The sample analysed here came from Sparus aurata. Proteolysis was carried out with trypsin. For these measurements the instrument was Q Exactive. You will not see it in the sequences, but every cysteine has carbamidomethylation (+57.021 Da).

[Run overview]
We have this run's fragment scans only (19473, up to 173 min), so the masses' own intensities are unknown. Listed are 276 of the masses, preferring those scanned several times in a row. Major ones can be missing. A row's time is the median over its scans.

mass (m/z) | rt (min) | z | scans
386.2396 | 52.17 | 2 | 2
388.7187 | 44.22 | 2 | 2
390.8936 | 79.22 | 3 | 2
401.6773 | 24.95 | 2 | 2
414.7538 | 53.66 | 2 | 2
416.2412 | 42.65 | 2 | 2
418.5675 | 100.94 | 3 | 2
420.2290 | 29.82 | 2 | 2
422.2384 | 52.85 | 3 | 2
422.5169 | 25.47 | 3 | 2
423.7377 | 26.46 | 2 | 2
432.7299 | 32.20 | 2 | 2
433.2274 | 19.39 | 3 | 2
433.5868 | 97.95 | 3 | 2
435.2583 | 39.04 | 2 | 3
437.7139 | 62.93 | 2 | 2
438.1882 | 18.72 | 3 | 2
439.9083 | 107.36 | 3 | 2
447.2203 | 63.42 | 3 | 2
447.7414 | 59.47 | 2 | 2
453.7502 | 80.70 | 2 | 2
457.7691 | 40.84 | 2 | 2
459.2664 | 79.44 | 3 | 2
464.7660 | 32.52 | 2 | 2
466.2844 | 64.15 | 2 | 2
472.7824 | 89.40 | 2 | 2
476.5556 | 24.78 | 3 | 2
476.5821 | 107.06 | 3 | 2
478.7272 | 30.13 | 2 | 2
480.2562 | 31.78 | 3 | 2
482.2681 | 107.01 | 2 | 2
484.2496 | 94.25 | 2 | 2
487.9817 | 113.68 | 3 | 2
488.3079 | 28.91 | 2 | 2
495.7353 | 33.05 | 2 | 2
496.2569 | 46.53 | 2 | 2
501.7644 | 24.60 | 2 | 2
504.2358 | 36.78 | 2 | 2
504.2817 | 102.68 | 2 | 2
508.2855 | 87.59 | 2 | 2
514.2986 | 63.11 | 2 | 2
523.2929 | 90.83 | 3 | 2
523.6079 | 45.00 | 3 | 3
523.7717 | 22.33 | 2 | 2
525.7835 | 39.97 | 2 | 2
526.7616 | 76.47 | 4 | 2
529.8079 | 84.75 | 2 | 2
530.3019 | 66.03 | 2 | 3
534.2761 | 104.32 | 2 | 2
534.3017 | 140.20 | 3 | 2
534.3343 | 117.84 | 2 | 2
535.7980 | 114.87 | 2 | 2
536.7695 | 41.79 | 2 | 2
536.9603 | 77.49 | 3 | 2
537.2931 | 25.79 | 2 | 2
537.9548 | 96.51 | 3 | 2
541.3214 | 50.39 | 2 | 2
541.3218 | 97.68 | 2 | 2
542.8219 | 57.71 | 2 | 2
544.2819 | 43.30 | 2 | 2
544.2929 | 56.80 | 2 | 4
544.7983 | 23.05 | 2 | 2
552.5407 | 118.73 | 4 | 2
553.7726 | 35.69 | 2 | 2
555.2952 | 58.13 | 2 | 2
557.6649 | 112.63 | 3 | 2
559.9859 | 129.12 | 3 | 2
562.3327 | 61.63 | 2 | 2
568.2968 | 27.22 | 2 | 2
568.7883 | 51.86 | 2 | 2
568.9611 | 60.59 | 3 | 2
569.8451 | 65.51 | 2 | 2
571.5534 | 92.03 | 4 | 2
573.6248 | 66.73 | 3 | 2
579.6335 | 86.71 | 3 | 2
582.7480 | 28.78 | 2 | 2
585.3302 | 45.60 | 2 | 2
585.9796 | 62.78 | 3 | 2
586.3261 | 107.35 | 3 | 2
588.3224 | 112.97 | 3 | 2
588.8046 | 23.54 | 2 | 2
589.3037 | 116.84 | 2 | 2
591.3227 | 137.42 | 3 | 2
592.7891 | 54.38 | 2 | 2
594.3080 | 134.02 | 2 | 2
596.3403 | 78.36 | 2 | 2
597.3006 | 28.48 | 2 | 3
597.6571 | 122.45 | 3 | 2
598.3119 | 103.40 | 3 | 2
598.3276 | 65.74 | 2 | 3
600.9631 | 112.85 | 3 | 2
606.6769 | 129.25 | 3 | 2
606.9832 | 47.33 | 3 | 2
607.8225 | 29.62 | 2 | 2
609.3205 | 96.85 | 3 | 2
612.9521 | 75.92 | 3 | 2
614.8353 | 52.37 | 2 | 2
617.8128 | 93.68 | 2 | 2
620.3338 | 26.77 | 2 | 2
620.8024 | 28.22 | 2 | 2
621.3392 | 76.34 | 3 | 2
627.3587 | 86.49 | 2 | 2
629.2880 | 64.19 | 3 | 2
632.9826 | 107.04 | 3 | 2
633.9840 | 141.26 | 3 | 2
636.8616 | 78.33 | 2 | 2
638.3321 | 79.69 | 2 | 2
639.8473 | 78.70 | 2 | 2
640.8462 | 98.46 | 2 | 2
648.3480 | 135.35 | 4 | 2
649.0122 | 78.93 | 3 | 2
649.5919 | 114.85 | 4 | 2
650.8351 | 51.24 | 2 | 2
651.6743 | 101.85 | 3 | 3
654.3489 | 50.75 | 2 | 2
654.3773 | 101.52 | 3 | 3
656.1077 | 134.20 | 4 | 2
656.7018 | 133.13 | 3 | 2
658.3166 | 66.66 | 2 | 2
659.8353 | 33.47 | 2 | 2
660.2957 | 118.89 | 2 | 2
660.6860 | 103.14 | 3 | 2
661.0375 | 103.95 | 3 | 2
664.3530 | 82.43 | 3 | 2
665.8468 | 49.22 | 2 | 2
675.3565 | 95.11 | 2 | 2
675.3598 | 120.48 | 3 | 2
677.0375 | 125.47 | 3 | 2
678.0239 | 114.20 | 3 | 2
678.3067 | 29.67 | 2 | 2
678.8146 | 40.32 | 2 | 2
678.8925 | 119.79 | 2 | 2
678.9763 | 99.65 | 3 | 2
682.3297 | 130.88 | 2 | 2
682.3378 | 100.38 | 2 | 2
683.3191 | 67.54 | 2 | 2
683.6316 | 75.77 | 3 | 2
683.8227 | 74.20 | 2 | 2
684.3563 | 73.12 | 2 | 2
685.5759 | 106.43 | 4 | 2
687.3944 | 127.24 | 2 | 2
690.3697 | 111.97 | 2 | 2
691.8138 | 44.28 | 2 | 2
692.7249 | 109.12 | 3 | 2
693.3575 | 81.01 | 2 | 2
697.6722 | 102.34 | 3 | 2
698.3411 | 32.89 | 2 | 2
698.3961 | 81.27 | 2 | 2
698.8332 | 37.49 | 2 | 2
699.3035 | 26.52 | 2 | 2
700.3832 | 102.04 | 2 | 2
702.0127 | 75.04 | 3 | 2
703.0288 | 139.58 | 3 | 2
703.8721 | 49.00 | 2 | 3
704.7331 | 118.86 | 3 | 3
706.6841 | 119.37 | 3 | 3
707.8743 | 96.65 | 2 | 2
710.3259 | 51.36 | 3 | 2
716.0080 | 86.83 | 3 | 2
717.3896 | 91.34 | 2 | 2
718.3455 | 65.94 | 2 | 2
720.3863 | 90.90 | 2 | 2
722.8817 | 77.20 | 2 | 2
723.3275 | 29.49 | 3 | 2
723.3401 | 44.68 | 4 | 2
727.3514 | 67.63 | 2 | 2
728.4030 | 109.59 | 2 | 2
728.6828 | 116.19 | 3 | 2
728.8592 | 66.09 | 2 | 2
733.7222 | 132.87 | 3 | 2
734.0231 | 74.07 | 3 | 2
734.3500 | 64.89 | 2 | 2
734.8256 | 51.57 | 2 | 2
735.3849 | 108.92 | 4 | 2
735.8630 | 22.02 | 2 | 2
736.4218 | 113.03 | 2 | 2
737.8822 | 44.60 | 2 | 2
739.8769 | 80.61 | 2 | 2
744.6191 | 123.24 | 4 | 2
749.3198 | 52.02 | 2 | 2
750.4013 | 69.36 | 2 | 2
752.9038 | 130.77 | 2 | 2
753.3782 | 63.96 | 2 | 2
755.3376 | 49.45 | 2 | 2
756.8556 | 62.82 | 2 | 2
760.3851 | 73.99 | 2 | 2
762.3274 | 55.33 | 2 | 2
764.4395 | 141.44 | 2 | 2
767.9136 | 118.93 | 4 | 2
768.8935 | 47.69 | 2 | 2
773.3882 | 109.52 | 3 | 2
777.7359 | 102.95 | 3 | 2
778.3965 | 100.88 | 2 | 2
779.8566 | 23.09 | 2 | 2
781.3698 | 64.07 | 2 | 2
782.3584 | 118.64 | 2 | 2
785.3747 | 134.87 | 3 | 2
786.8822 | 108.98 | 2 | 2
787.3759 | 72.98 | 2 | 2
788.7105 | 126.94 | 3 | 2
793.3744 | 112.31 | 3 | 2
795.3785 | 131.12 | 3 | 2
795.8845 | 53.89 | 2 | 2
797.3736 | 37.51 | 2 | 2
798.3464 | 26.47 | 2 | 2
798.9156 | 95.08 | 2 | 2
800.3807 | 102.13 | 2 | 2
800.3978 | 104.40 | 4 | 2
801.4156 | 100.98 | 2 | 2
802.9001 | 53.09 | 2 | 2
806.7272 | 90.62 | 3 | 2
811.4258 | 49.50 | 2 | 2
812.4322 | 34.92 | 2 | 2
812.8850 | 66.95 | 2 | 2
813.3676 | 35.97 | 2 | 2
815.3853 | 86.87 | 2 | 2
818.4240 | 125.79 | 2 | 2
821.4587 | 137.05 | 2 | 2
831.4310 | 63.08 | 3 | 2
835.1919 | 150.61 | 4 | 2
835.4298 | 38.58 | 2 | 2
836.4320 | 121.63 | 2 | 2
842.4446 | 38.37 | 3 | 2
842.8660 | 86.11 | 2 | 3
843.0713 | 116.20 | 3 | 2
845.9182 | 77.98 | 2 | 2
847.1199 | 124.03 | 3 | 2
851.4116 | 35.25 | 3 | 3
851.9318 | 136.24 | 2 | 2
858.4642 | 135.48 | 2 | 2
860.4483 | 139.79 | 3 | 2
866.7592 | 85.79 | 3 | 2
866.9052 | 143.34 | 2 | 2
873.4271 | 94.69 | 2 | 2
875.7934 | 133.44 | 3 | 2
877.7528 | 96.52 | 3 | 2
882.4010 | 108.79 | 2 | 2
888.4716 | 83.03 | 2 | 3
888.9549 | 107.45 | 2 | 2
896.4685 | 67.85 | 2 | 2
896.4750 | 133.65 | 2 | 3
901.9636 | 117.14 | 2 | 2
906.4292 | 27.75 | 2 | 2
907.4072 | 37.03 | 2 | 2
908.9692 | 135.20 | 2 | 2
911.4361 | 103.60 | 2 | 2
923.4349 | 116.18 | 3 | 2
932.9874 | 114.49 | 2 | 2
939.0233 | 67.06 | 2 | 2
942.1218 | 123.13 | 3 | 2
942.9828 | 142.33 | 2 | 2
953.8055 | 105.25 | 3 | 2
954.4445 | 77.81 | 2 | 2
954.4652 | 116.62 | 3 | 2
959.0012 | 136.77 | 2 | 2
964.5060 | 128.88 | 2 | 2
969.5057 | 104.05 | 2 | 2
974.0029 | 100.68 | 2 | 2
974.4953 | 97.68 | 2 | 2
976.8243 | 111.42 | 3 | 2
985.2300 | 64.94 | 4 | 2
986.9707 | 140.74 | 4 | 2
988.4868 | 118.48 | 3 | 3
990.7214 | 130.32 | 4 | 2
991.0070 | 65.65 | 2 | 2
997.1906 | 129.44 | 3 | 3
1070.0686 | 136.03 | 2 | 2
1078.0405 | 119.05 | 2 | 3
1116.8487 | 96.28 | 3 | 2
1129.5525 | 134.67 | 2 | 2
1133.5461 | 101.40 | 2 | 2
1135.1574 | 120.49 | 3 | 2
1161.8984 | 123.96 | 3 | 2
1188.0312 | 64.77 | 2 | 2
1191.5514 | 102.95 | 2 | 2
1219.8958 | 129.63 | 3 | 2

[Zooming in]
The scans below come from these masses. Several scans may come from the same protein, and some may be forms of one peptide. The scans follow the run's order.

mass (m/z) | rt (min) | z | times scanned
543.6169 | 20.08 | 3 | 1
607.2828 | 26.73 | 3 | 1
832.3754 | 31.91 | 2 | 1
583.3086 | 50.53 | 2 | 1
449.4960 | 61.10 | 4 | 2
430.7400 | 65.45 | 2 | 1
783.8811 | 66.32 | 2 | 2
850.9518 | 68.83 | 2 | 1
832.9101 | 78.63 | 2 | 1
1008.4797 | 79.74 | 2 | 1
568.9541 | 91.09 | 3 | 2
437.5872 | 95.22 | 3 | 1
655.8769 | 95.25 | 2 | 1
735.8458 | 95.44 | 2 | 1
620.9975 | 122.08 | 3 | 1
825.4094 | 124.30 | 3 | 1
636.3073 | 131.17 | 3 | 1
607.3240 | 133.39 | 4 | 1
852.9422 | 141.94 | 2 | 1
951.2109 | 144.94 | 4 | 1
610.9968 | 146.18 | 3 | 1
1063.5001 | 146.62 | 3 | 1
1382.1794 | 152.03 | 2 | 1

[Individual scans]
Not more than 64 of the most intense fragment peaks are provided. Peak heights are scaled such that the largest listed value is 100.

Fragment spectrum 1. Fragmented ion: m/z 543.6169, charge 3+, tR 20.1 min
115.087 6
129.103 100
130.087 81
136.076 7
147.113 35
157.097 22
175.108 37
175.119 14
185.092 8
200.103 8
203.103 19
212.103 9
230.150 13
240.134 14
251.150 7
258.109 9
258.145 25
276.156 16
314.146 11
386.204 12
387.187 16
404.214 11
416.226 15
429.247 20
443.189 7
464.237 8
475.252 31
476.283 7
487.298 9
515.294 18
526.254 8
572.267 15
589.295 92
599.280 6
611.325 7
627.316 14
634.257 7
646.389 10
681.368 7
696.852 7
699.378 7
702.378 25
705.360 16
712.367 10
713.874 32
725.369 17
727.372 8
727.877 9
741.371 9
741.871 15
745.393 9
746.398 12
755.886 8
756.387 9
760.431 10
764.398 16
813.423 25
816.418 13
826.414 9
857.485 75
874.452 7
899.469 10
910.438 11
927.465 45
Peak annotations: 129.103 y1-H2O, 130.087 y1-NH3, 147.113 y1, 175.108 a2, 185.092 b2-H2O, 200.103 b4-NH3++, 203.103 b2, 258.109 internal QE, 258.145 y2-H2O, 276.156 y2, 314.146 internal NAQ, 386.204 y3-H2O, 387.187 y3-NH3, 404.214 y3, 416.226 b4, 443.189 internal NAQE, 464.237 b9++, 475.252 y4, 487.298 a5, 515.294 b5, 572.267 y5-NH3, 589.295 y5, 681.368 b7-H2O, 699.378 b7, 702.378 y6, 705.360 y13-NH3++, 713.874 y13++, 741.871 b14++, 755.886 y14-NH3++, 756.387 y14-NH3++ 13C, 764.398 y14++, 813.423 b8, 816.418 y7, 899.469 a9, 910.438 b9-NH3, 927.465 b9
Assignment: TTGRVPSNNINAQEK - 99%

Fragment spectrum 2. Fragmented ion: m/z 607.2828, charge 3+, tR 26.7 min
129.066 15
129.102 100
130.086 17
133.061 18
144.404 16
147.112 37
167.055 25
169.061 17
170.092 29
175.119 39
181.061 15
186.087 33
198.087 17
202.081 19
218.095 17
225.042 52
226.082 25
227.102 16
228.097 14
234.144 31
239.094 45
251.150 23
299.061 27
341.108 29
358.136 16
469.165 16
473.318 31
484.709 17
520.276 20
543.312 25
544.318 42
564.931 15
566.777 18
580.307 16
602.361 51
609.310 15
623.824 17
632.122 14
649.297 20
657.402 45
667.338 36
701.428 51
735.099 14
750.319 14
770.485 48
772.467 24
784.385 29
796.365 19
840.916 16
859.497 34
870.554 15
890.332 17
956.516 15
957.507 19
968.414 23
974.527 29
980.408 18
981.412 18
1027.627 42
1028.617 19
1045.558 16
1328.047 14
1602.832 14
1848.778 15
Peak annotations: 175.119 y1, 226.082 b2-H2O, 341.108 b3-H2O, 358.136 internal NDQ, 469.165 b4-H2O, 473.318 y4, 580.307 y11++, 602.361 y5, 623.824 y12++, 667.338 y13++, 701.428 y6, 772.467 y7, 859.497 y8, 956.516 y9-H2O, 957.507 y9-NH3, 974.527 y9, 1045.558 y10
Assignment: ENDQSSNADSAVEAVKR - 99%

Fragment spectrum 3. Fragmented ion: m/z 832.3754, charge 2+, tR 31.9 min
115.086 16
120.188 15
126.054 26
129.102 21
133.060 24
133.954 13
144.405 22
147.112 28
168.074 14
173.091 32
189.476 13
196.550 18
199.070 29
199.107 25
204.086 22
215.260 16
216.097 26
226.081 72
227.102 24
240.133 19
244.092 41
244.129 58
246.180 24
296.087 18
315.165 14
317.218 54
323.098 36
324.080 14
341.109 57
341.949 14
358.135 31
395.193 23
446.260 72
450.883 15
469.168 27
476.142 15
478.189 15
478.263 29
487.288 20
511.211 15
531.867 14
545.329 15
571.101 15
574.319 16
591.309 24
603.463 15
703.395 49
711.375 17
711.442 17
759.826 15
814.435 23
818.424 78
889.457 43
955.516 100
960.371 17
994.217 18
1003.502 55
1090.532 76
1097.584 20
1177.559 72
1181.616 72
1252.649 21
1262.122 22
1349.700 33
Compared with scan 2, this peptide measures about 156.09 Da lighter. Moved by the same mass: that scan's y5 to 446.260 (y4 here), y6 to 545.329 (y5 here), y8 to 703.395 (y7 here), y9 to 818.424 (y8 here), y10 to 889.457 (y9 here).
Peak annotations: 129.102 y1-H2O, 147.112 y1, 216.097 a2, 226.081 b2-H2O, 244.092 b2, 246.180 y2, 317.218 y3, 341.109 b3-H2O, 358.135 internal NDQ, 446.260 y4, 469.168 b4-H2O, 545.329 y5, 703.395 y7, 818.424 y8, 889.457 y9, 1003.502 y10, 1090.532 y11, 1177.559 y12
Assignment: ENDQSSNADSAVEAVK - 99%

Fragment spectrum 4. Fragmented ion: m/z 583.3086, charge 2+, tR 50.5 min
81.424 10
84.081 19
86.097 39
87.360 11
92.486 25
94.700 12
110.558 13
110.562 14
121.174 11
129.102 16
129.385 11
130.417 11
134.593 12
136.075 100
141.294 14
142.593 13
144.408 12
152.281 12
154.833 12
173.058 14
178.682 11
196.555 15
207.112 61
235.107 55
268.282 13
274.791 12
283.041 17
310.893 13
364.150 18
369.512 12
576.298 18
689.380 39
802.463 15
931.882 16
Peak annotations: 84.081 imm K-NH3, 86.097 imm L/I, 129.102 y1-H2O, 136.075 imm Y, 207.112 a2, 235.107 b2, 364.150 b3, 576.298 y5, 689.380 y6, 802.463 y7
Assignment: YAEILEQTAK - 90%

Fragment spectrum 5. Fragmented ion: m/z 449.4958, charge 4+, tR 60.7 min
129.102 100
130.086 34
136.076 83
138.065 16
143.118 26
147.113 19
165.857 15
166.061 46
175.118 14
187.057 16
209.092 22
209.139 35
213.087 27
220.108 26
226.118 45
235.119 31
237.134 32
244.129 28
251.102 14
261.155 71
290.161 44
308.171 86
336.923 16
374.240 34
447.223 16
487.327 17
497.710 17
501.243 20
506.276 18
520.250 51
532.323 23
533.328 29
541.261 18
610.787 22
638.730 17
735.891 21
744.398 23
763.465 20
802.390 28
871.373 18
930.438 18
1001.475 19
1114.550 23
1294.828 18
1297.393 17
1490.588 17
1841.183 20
Peak annotations: 129.102 y1-H2O, 130.086 y1-NH3, 136.076 imm Y, 143.118 a2, 147.113 y1, 209.139 internal VH-CO, 213.087 internal PD, 235.119 internal HP, 237.134 internal VH, 244.129 y2-NH3, 261.155 y2, 290.161 b3-H2O, 308.171 b3, 374.240 y3, 487.327 y4, 520.250 b5, 610.787 b11-NH3++, 735.891 y13-NH3++, 744.398 y13++
Assignment: AVHPDYGNRVQALLNK - 90%

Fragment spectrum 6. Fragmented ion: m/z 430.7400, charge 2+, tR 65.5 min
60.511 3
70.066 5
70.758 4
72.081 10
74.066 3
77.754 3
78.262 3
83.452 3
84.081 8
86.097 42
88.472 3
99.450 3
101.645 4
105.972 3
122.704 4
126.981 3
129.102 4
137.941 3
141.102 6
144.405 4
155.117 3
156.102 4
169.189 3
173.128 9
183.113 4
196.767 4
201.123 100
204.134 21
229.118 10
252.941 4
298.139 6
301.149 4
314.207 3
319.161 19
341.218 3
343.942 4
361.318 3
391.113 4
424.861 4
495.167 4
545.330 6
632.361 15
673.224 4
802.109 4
Peak annotations: 84.081 imm K-NH3, 86.097 imm L/I, 129.102 y1-H2O, 201.123 a2, 204.134 y2, 229.118 b2, 298.139 b3-H2O, 301.149 y3-H2O, 314.207 internal LSI, 319.161 y3, 545.330 y5, 632.361 y6
Assignment: DLSIIDGK - 65% or none of these - 35%

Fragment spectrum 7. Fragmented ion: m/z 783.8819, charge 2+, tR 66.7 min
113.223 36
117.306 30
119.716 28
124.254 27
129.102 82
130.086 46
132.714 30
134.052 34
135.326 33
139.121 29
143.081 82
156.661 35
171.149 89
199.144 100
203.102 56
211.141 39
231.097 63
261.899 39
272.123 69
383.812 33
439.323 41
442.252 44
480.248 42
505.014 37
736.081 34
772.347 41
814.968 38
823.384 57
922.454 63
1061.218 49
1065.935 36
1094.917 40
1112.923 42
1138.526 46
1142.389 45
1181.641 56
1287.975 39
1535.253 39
Peak annotations: 129.102 y1-H2O, 130.086 y1-NH3, 171.149 a2, 199.144 b2, 480.248 y4, 823.384 y7, 922.454 y8, 1138.526 y10
Assignment: VVTESEVDDISM[Oxidation]VK - 90%

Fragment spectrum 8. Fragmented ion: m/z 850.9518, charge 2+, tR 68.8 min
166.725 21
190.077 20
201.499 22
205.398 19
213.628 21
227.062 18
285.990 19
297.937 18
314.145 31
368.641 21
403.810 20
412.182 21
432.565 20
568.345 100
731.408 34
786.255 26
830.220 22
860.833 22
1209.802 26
Peak annotations: 314.145 b4, 568.345 y5, 731.408 y6
Assignment: NGAALTNSIQYPPVQK - 60% or none of these - 40%

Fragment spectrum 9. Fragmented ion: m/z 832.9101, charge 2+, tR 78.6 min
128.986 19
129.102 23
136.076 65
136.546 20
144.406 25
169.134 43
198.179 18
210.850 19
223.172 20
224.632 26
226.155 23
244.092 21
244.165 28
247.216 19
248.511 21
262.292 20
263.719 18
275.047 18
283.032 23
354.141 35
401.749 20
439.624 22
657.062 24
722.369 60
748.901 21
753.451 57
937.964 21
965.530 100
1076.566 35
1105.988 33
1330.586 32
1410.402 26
Peak annotations: 129.102 y1-H2O, 226.155 y2-H2O, 244.092 b2, 244.165 y2, 354.141 b3-H2O, 753.451 y7, 965.530 y9, 1076.566 y10-NH3
Assignment: ENQEAQPDPLGELPK - 90%

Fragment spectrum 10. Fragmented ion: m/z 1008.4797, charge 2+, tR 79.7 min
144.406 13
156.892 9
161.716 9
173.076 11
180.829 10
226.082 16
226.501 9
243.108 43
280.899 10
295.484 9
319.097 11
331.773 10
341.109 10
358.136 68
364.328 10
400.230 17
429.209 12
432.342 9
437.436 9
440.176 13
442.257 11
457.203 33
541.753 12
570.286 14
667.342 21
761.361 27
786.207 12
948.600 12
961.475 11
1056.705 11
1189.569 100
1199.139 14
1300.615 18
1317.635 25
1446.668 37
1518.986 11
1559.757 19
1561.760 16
Peak annotations: 226.082 b2-NH3, 243.108 b2, 341.109 b3-NH3, 358.136 b3, 400.230 y3, 429.209 a4, 440.176 b4-NH3, 457.203 b4, 570.286 b5, 761.361 y6, 961.475 y8, 1189.569 y10, 1317.635 y11, 1446.668 y12, 1559.757 y13
Assignment: NQDVIEQPMTVETMPQR - 99%

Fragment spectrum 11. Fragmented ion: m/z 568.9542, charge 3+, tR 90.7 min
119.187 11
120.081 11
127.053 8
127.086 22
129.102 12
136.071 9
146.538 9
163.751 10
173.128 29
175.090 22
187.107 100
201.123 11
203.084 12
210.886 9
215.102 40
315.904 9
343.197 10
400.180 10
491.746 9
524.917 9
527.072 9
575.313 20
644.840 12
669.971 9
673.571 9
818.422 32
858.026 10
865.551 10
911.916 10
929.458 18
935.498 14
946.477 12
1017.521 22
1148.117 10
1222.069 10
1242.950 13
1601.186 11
Peak annotations: 129.102 y1-H2O, 187.107 a2, 215.102 b2, 343.197 internal ASLA, 644.840 y12++, 818.422 y7, 929.458 y8-NH3, 946.477 y8, 1017.521 y9
Assignment: DVAMASLAQAVEDEKK - 90%

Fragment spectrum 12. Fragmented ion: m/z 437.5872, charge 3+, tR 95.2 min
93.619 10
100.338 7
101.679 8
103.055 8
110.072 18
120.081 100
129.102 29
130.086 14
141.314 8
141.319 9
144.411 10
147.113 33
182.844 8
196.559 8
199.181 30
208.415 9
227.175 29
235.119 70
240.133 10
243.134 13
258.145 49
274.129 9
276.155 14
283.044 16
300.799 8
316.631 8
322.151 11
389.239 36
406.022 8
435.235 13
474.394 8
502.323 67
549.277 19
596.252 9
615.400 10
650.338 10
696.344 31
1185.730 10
Peak annotations: 110.072 imm H, 120.081 imm F, 129.102 y1-H2O, 130.086 y1-NH3, 147.113 y1, 199.181 internal IL-CO, 227.175 internal IL, 235.119 b2, 243.134 internal LE, 258.145 y2-H2O, 276.155 y2, 322.151 b3, 389.239 y3, 435.235 b4, 502.323 y4, 549.277 b5, 615.400 y5, 696.344 b6
Assignment: HPSLNFILLEK - 99%

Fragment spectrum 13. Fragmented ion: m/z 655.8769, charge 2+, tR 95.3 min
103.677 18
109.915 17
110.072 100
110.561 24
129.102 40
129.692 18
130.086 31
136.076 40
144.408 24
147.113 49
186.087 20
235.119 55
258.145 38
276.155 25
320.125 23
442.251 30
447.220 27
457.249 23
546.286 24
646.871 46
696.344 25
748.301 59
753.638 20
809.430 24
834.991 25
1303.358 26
The same neutral mass as scan 12, in a different charge state and at about the same time. The peaks in common include scan 12's b2, b6, y1 and y2.
Peak annotations: 110.072 imm H, 129.102 y1-H2O, 130.086 y1-NH3, 147.113 y1, 235.119 b2, 258.145 y2-H2O, 276.155 y2, 646.871 precursor-H2O++, 696.344 b6, 809.430 b7
Assignment: HPSLNFILLEK - 99%

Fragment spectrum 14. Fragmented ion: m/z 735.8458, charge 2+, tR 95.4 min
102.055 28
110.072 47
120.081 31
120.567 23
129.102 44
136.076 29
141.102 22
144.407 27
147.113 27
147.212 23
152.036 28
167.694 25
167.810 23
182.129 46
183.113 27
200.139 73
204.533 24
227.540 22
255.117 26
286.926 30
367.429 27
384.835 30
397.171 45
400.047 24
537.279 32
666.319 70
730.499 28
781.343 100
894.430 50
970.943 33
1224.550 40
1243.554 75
Peak annotations: 102.055 imm E, 120.081 imm F, 136.076 imm Y, 200.139 a2, 397.171 b4-NH3, 537.279 y4, 666.319 y5, 781.343 y6, 894.430 y7, 1243.554 y10
Assignment: QVADYLDEFQSR - 90%

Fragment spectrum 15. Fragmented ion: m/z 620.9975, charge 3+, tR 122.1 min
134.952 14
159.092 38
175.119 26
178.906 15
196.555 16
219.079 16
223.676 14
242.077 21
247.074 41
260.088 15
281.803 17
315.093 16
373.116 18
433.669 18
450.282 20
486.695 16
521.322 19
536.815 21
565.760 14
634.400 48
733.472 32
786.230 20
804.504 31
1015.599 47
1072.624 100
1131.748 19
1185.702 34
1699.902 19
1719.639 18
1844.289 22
Peak annotations: 159.092 imm W, 175.119 y1, 219.079 a2, 242.077 internal DGS-H2O, 247.074 b2, 260.088 internal DGS, 373.116 b4-H2O, 450.282 y3, 521.322 y4, 536.815 y10++, 634.400 y5, 733.472 y6, 804.504 y7, 1015.599 y9, 1072.624 y10, 1185.702 y11
Assignment: MDGSVWLGPNAVLAFKR - 99%

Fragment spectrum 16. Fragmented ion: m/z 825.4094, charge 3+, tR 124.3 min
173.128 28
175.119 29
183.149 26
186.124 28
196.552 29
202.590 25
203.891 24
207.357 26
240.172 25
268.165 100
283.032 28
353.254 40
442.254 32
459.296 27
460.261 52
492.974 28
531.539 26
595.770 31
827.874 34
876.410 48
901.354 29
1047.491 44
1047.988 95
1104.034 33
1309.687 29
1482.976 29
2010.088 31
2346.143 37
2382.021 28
Peak annotations: 175.119 y1, 240.172 a3, 268.165 b3, 442.254 y3-H2O, 460.261 y3, 595.770 y9++, 876.410 y14++, 1047.491 y17++, 1047.988 y17++ 13C, 1104.034 y18++
Assignment: GPLLVQDVVFTDEMAHFDRER - 90%

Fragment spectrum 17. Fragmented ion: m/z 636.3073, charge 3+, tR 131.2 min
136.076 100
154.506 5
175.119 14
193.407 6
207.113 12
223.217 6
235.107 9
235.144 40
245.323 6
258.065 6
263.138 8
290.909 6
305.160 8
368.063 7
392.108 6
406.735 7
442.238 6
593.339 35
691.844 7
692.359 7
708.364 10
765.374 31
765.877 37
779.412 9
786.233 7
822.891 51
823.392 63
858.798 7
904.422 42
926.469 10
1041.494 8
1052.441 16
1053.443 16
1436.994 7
Peak annotations: 136.076 imm Y, 175.119 y1, 207.113 internal SF-CO, 235.107 internal SF, 235.144 a2, 263.138 b2, 305.160 y2-NH3, 593.339 y5, 691.844 y12++, 708.364 y6, 765.374 y13++, 765.877 y13++ 13C, 779.412 y7, 822.891 y14++, 823.392 y14++ 13C, 904.422 y15++, 926.469 y8, 1041.494 y9
Assignment: VYDFNARDFADALSFR - 99%

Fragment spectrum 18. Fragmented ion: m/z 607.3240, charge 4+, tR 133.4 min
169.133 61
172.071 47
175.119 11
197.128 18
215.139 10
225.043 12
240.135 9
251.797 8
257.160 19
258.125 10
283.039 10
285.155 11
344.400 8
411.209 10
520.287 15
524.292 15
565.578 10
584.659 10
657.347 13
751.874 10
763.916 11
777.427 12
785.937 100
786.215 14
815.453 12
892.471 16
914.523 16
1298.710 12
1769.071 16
Peak annotations: 169.133 internal PV-CO, 172.071 b2, 175.119 y1, 197.128 internal PV, 257.160 a3, 285.155 b3, 520.287 y4, 524.292 y13+++, 657.347 y5, 777.427 y13-NH3++, 785.937 y13++
Assignment: GNIYPVPDPRFPFLGVHFTPR - 90%

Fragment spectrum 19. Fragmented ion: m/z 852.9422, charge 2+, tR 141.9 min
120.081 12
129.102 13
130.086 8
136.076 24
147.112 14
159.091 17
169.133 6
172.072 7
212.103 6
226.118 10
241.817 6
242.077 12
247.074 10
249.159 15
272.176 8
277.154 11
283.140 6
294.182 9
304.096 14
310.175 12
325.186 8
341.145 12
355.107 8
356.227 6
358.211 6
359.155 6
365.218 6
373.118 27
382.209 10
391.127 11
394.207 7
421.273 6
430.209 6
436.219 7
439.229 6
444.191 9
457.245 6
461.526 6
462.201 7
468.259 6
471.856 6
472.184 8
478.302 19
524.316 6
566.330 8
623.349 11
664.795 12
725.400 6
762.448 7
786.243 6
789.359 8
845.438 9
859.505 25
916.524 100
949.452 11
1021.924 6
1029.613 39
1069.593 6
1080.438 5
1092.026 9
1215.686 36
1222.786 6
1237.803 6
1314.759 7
Compared with scan 15, this peptide measures about 156.10 Da lighter. Shared peaks include that scan's b2. Moved by the same mass: scan 15's y3 to 294.182 (y2 here), y4 to 365.218 (y3 here), y5 to 478.302 (y4 here), y9 to 859.505 (y8 here), y10 to 916.524 (y9 here).
Peak annotations: 120.081 imm F, 129.102 y1-H2O, 130.086 y1-NH3, 147.112 y1, 159.091 imm W, 212.103 internal PN, 247.074 b2, 277.154 y2-NH3, 283.140 internal PNA, 294.182 y2, 304.096 b3, 359.155 internal DGSV, 365.218 y3, 373.118 b4-H2O, 382.209 internal LGPN, 391.127 b4, 430.209 internal GSVW, 472.184 b5-H2O, 478.302 y4, 566.330 internal PNAVLA, 762.448 y7, 789.359 b7, 859.505 y8, 916.524 y9, 1029.613 y10, 1215.686 y11, 1314.759 y12
Assignment: MDGSVWLGPNAVLAFK - 99%

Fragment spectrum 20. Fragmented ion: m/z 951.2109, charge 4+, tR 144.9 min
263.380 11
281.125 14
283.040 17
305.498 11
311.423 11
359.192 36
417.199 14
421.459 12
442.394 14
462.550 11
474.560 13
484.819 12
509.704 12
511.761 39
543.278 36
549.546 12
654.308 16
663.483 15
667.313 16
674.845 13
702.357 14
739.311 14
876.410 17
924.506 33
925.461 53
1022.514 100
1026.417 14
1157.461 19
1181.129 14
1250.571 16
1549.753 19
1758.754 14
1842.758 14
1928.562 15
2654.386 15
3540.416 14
Peak annotations: 359.192 y3, 511.761 y10++, 543.278 y5, 654.308 y6-H2O, 674.845 b11++, 924.506 b8, 925.461 y9, 1022.514 y10, 1250.571 y12-NH3
Assignment: MVLNRNPVNYFAEVEQLAFDPSNMPPGVEPSPDK - 60% or none of these - 40%

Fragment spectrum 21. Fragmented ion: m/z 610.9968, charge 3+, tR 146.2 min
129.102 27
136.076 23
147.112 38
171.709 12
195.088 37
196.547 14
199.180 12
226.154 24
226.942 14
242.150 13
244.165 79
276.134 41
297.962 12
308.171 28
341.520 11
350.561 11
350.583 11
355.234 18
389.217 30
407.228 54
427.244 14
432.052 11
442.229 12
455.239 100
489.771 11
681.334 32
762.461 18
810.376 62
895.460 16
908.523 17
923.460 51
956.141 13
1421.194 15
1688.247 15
Peak annotations: 129.102 y1-H2O, 136.076 imm Y, 147.112 y1, 195.088 b2, 226.154 y2-H2O, 242.150 internal QL, 244.165 y2, 276.134 internal FQ, 308.171 b3, 355.234 internal QLL, 389.217 y3-H2O, 407.228 y3, 427.244 a4, 455.239 b4, 681.334 b6, 810.376 b7, 895.460 a8, 908.523 y7, 923.460 b8
Assignment: HGIFPEEIFQLLYPK - 99%

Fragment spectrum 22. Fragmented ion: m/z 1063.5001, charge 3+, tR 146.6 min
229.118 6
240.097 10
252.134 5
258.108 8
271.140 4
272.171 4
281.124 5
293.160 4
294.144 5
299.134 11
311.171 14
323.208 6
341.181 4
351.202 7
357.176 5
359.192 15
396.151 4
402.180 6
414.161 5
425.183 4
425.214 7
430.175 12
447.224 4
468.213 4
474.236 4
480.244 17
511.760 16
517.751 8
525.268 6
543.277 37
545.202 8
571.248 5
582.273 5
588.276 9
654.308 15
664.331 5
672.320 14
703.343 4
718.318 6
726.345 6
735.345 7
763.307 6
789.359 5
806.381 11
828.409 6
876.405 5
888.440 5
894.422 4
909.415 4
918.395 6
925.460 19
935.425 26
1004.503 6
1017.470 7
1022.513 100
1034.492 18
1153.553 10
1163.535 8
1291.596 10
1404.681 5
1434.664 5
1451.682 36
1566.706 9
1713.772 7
Peak annotations: 229.118 internal EV, 240.097 internal EQ-H2O, 252.134 internal PPG, 258.108 internal EQ, 281.124 internal PSN-H2O, 293.160 b3-H2O, 294.144 b3-NH3, 299.134 internal PSN, 311.171 b3, 341.181 y3-H2O, 351.202 internal PPGV, 357.176 internal VEQ, 359.192 y3, 414.161 internal DPSN, 425.183 internal NYF, 425.214 b4, 430.175 internal PSNM, 447.224 internal FAEV, 474.236 internal PVNY, 480.244 internal PPGVE, 511.760 y10++, 525.268 y5-H2O, 543.277 y5, 571.248 b5-NH3, 588.276 b5, 654.308 y6-H2O, 672.320 y6, 718.318 b6-NH3, 726.345 y14++, 735.345 b6, 789.359 b7-NH3, 806.381 b7, 828.409 y8, 918.395 b8-NH3, 925.460 y9, 935.425 b8, 1004.503 y10-H2O, 1017.470 b9-NH3, 1022.513 y10, 1034.492 b9, 1153.553 y11, 1163.535 b10, 1291.596 b11, 1404.681 b12, 1434.664 y14-NH3, 1451.682 y14, 1566.706 y15, 1713.772 y16
Assignment: NPVNYFAEVEQLAFDPSNMPPGVEPSPDK - 99%

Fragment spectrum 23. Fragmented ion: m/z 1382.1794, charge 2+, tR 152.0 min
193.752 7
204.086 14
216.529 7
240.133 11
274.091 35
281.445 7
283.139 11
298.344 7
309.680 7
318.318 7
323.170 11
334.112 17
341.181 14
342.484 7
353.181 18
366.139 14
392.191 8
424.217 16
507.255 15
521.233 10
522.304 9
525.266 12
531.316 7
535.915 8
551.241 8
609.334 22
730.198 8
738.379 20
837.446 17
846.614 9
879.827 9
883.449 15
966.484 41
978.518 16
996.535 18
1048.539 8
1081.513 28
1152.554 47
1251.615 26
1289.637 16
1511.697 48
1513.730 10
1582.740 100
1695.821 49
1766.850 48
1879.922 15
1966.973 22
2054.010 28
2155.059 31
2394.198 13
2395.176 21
Peak annotations: 240.133 internal PAA, 283.139 b3, 341.181 internal PAAT, 353.181 internal APSP, 424.217 internal PSPAA, 521.233 b6-NH3, 522.304 y4, 525.266 internal PSPAAT, 609.334 y5, 738.379 y6, 837.446 y7, 966.484 y8, 1081.513 y9, 1152.554 y10, 1251.615 y11, 1289.637 y25++, 1511.697 y13, 1582.740 y14, 1695.821 y15, 1766.850 y16, 1879.922 y17, 1966.973 y18, 2054.010 y19, 2394.198 y23
Assignment: NAPSPAATSSLAIAEMVADEVESRFSL - 99%

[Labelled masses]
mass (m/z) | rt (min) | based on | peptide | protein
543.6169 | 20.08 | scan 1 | TTGRVPSNNINAQEK | larp1b
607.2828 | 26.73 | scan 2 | ENDQSSNADSAVEAVKR | larp1b
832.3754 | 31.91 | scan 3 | ENDQSSNADSAVEAVK | larp1b
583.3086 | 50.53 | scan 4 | YAEILEQTAK | ARSD
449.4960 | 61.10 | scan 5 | AVHPDYGNRVQALLNK | CAT
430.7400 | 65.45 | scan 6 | DLSIIDGK (uncertain) | L2HGDH, if the peptide is right
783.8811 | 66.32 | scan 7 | VVTESEVDDISM[Oxidation]VK | L2HGDH
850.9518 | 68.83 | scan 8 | NGAALTNSIQYPPVQK (uncertain) | Ig-like domain-containing protein (A0A671USN8), if the peptide is right
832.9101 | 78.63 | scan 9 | ENQEAQPDPLGELPK | larp1b
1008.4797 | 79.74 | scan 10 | NQDVIEQPMTVETMPQR | ARSD
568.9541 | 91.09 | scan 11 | DVAMASLAQAVEDEKK | ATP5PB
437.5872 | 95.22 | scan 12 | HPSLNFILLEK | L2HGDH
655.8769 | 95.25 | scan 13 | HPSLNFILLEK | L2HGDH
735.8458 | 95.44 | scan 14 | QVADYLDEFQSR | Apolipoprotein Ea (A0A671Z2J6)
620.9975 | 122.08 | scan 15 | MDGSVWLGPNAVLAFKR | L2HGDH
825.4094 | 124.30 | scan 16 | GPLLVQDVVFTDEMAHFDRER | CAT
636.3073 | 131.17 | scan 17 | VYDFNARDFADALSFR | L2HGDH
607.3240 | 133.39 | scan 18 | GNIYPVPDPRFPFLGVHFTPR | L2HGDH
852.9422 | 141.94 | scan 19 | MDGSVWLGPNAVLAFK | L2HGDH
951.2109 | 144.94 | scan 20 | MVLNRNPVNYFAEVEQLAFDPSNMPPGVEPSPDK (uncertain) | CAT, if the peptide is right
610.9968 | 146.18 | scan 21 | HGIFPEEIFQLLYPK | ATP5PB
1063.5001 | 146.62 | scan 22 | NPVNYFAEVEQLAFDPSNMPPGVEPSPDK | CAT
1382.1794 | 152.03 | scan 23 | NAPSPAATSSLAIAEMVADEVESRFSL | L2HGDH

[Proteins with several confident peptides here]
- Scans 1, 2, 3 and 9: 4 peptides of La ribonucleoprotein 1B (larp1b, A0A671XEP1). These scans cover residues 72-88, 105-119 and 202-216 of its 1107 residues.
- Scans 4 and 10: 2 peptides of Arylsulfatase D (ARSD, A0A671Z4E4). These scans cover residues 250-266 and 526-535 of its 594 residues.
- Scans 5, 16 and 22: 3 peptides of Catalase (CAT, M9P0A8). These scans cover residues 48-68, 321-349 and 484-499 of its 529 residues. Scan 20 may belong here too.
- Scans 7, 12, 13, 15, 17, 18, 19 and 23: 7 peptides of L-2-hydroxyglutarate dehydrogenase, mitochondrial (L2HGDH, A0A671X3U8). These scans cover residues 80-90, 222-235, 307-344, 349-364 and 446-472 of its 472 residues. Scan 6 may belong here too.
- Scans 11 and 21: 2 peptides of ATP synthase subunit b (ATP5PB, A0A671TKW0). These scans cover residues 102-116 and 186-201 of its 300 residues.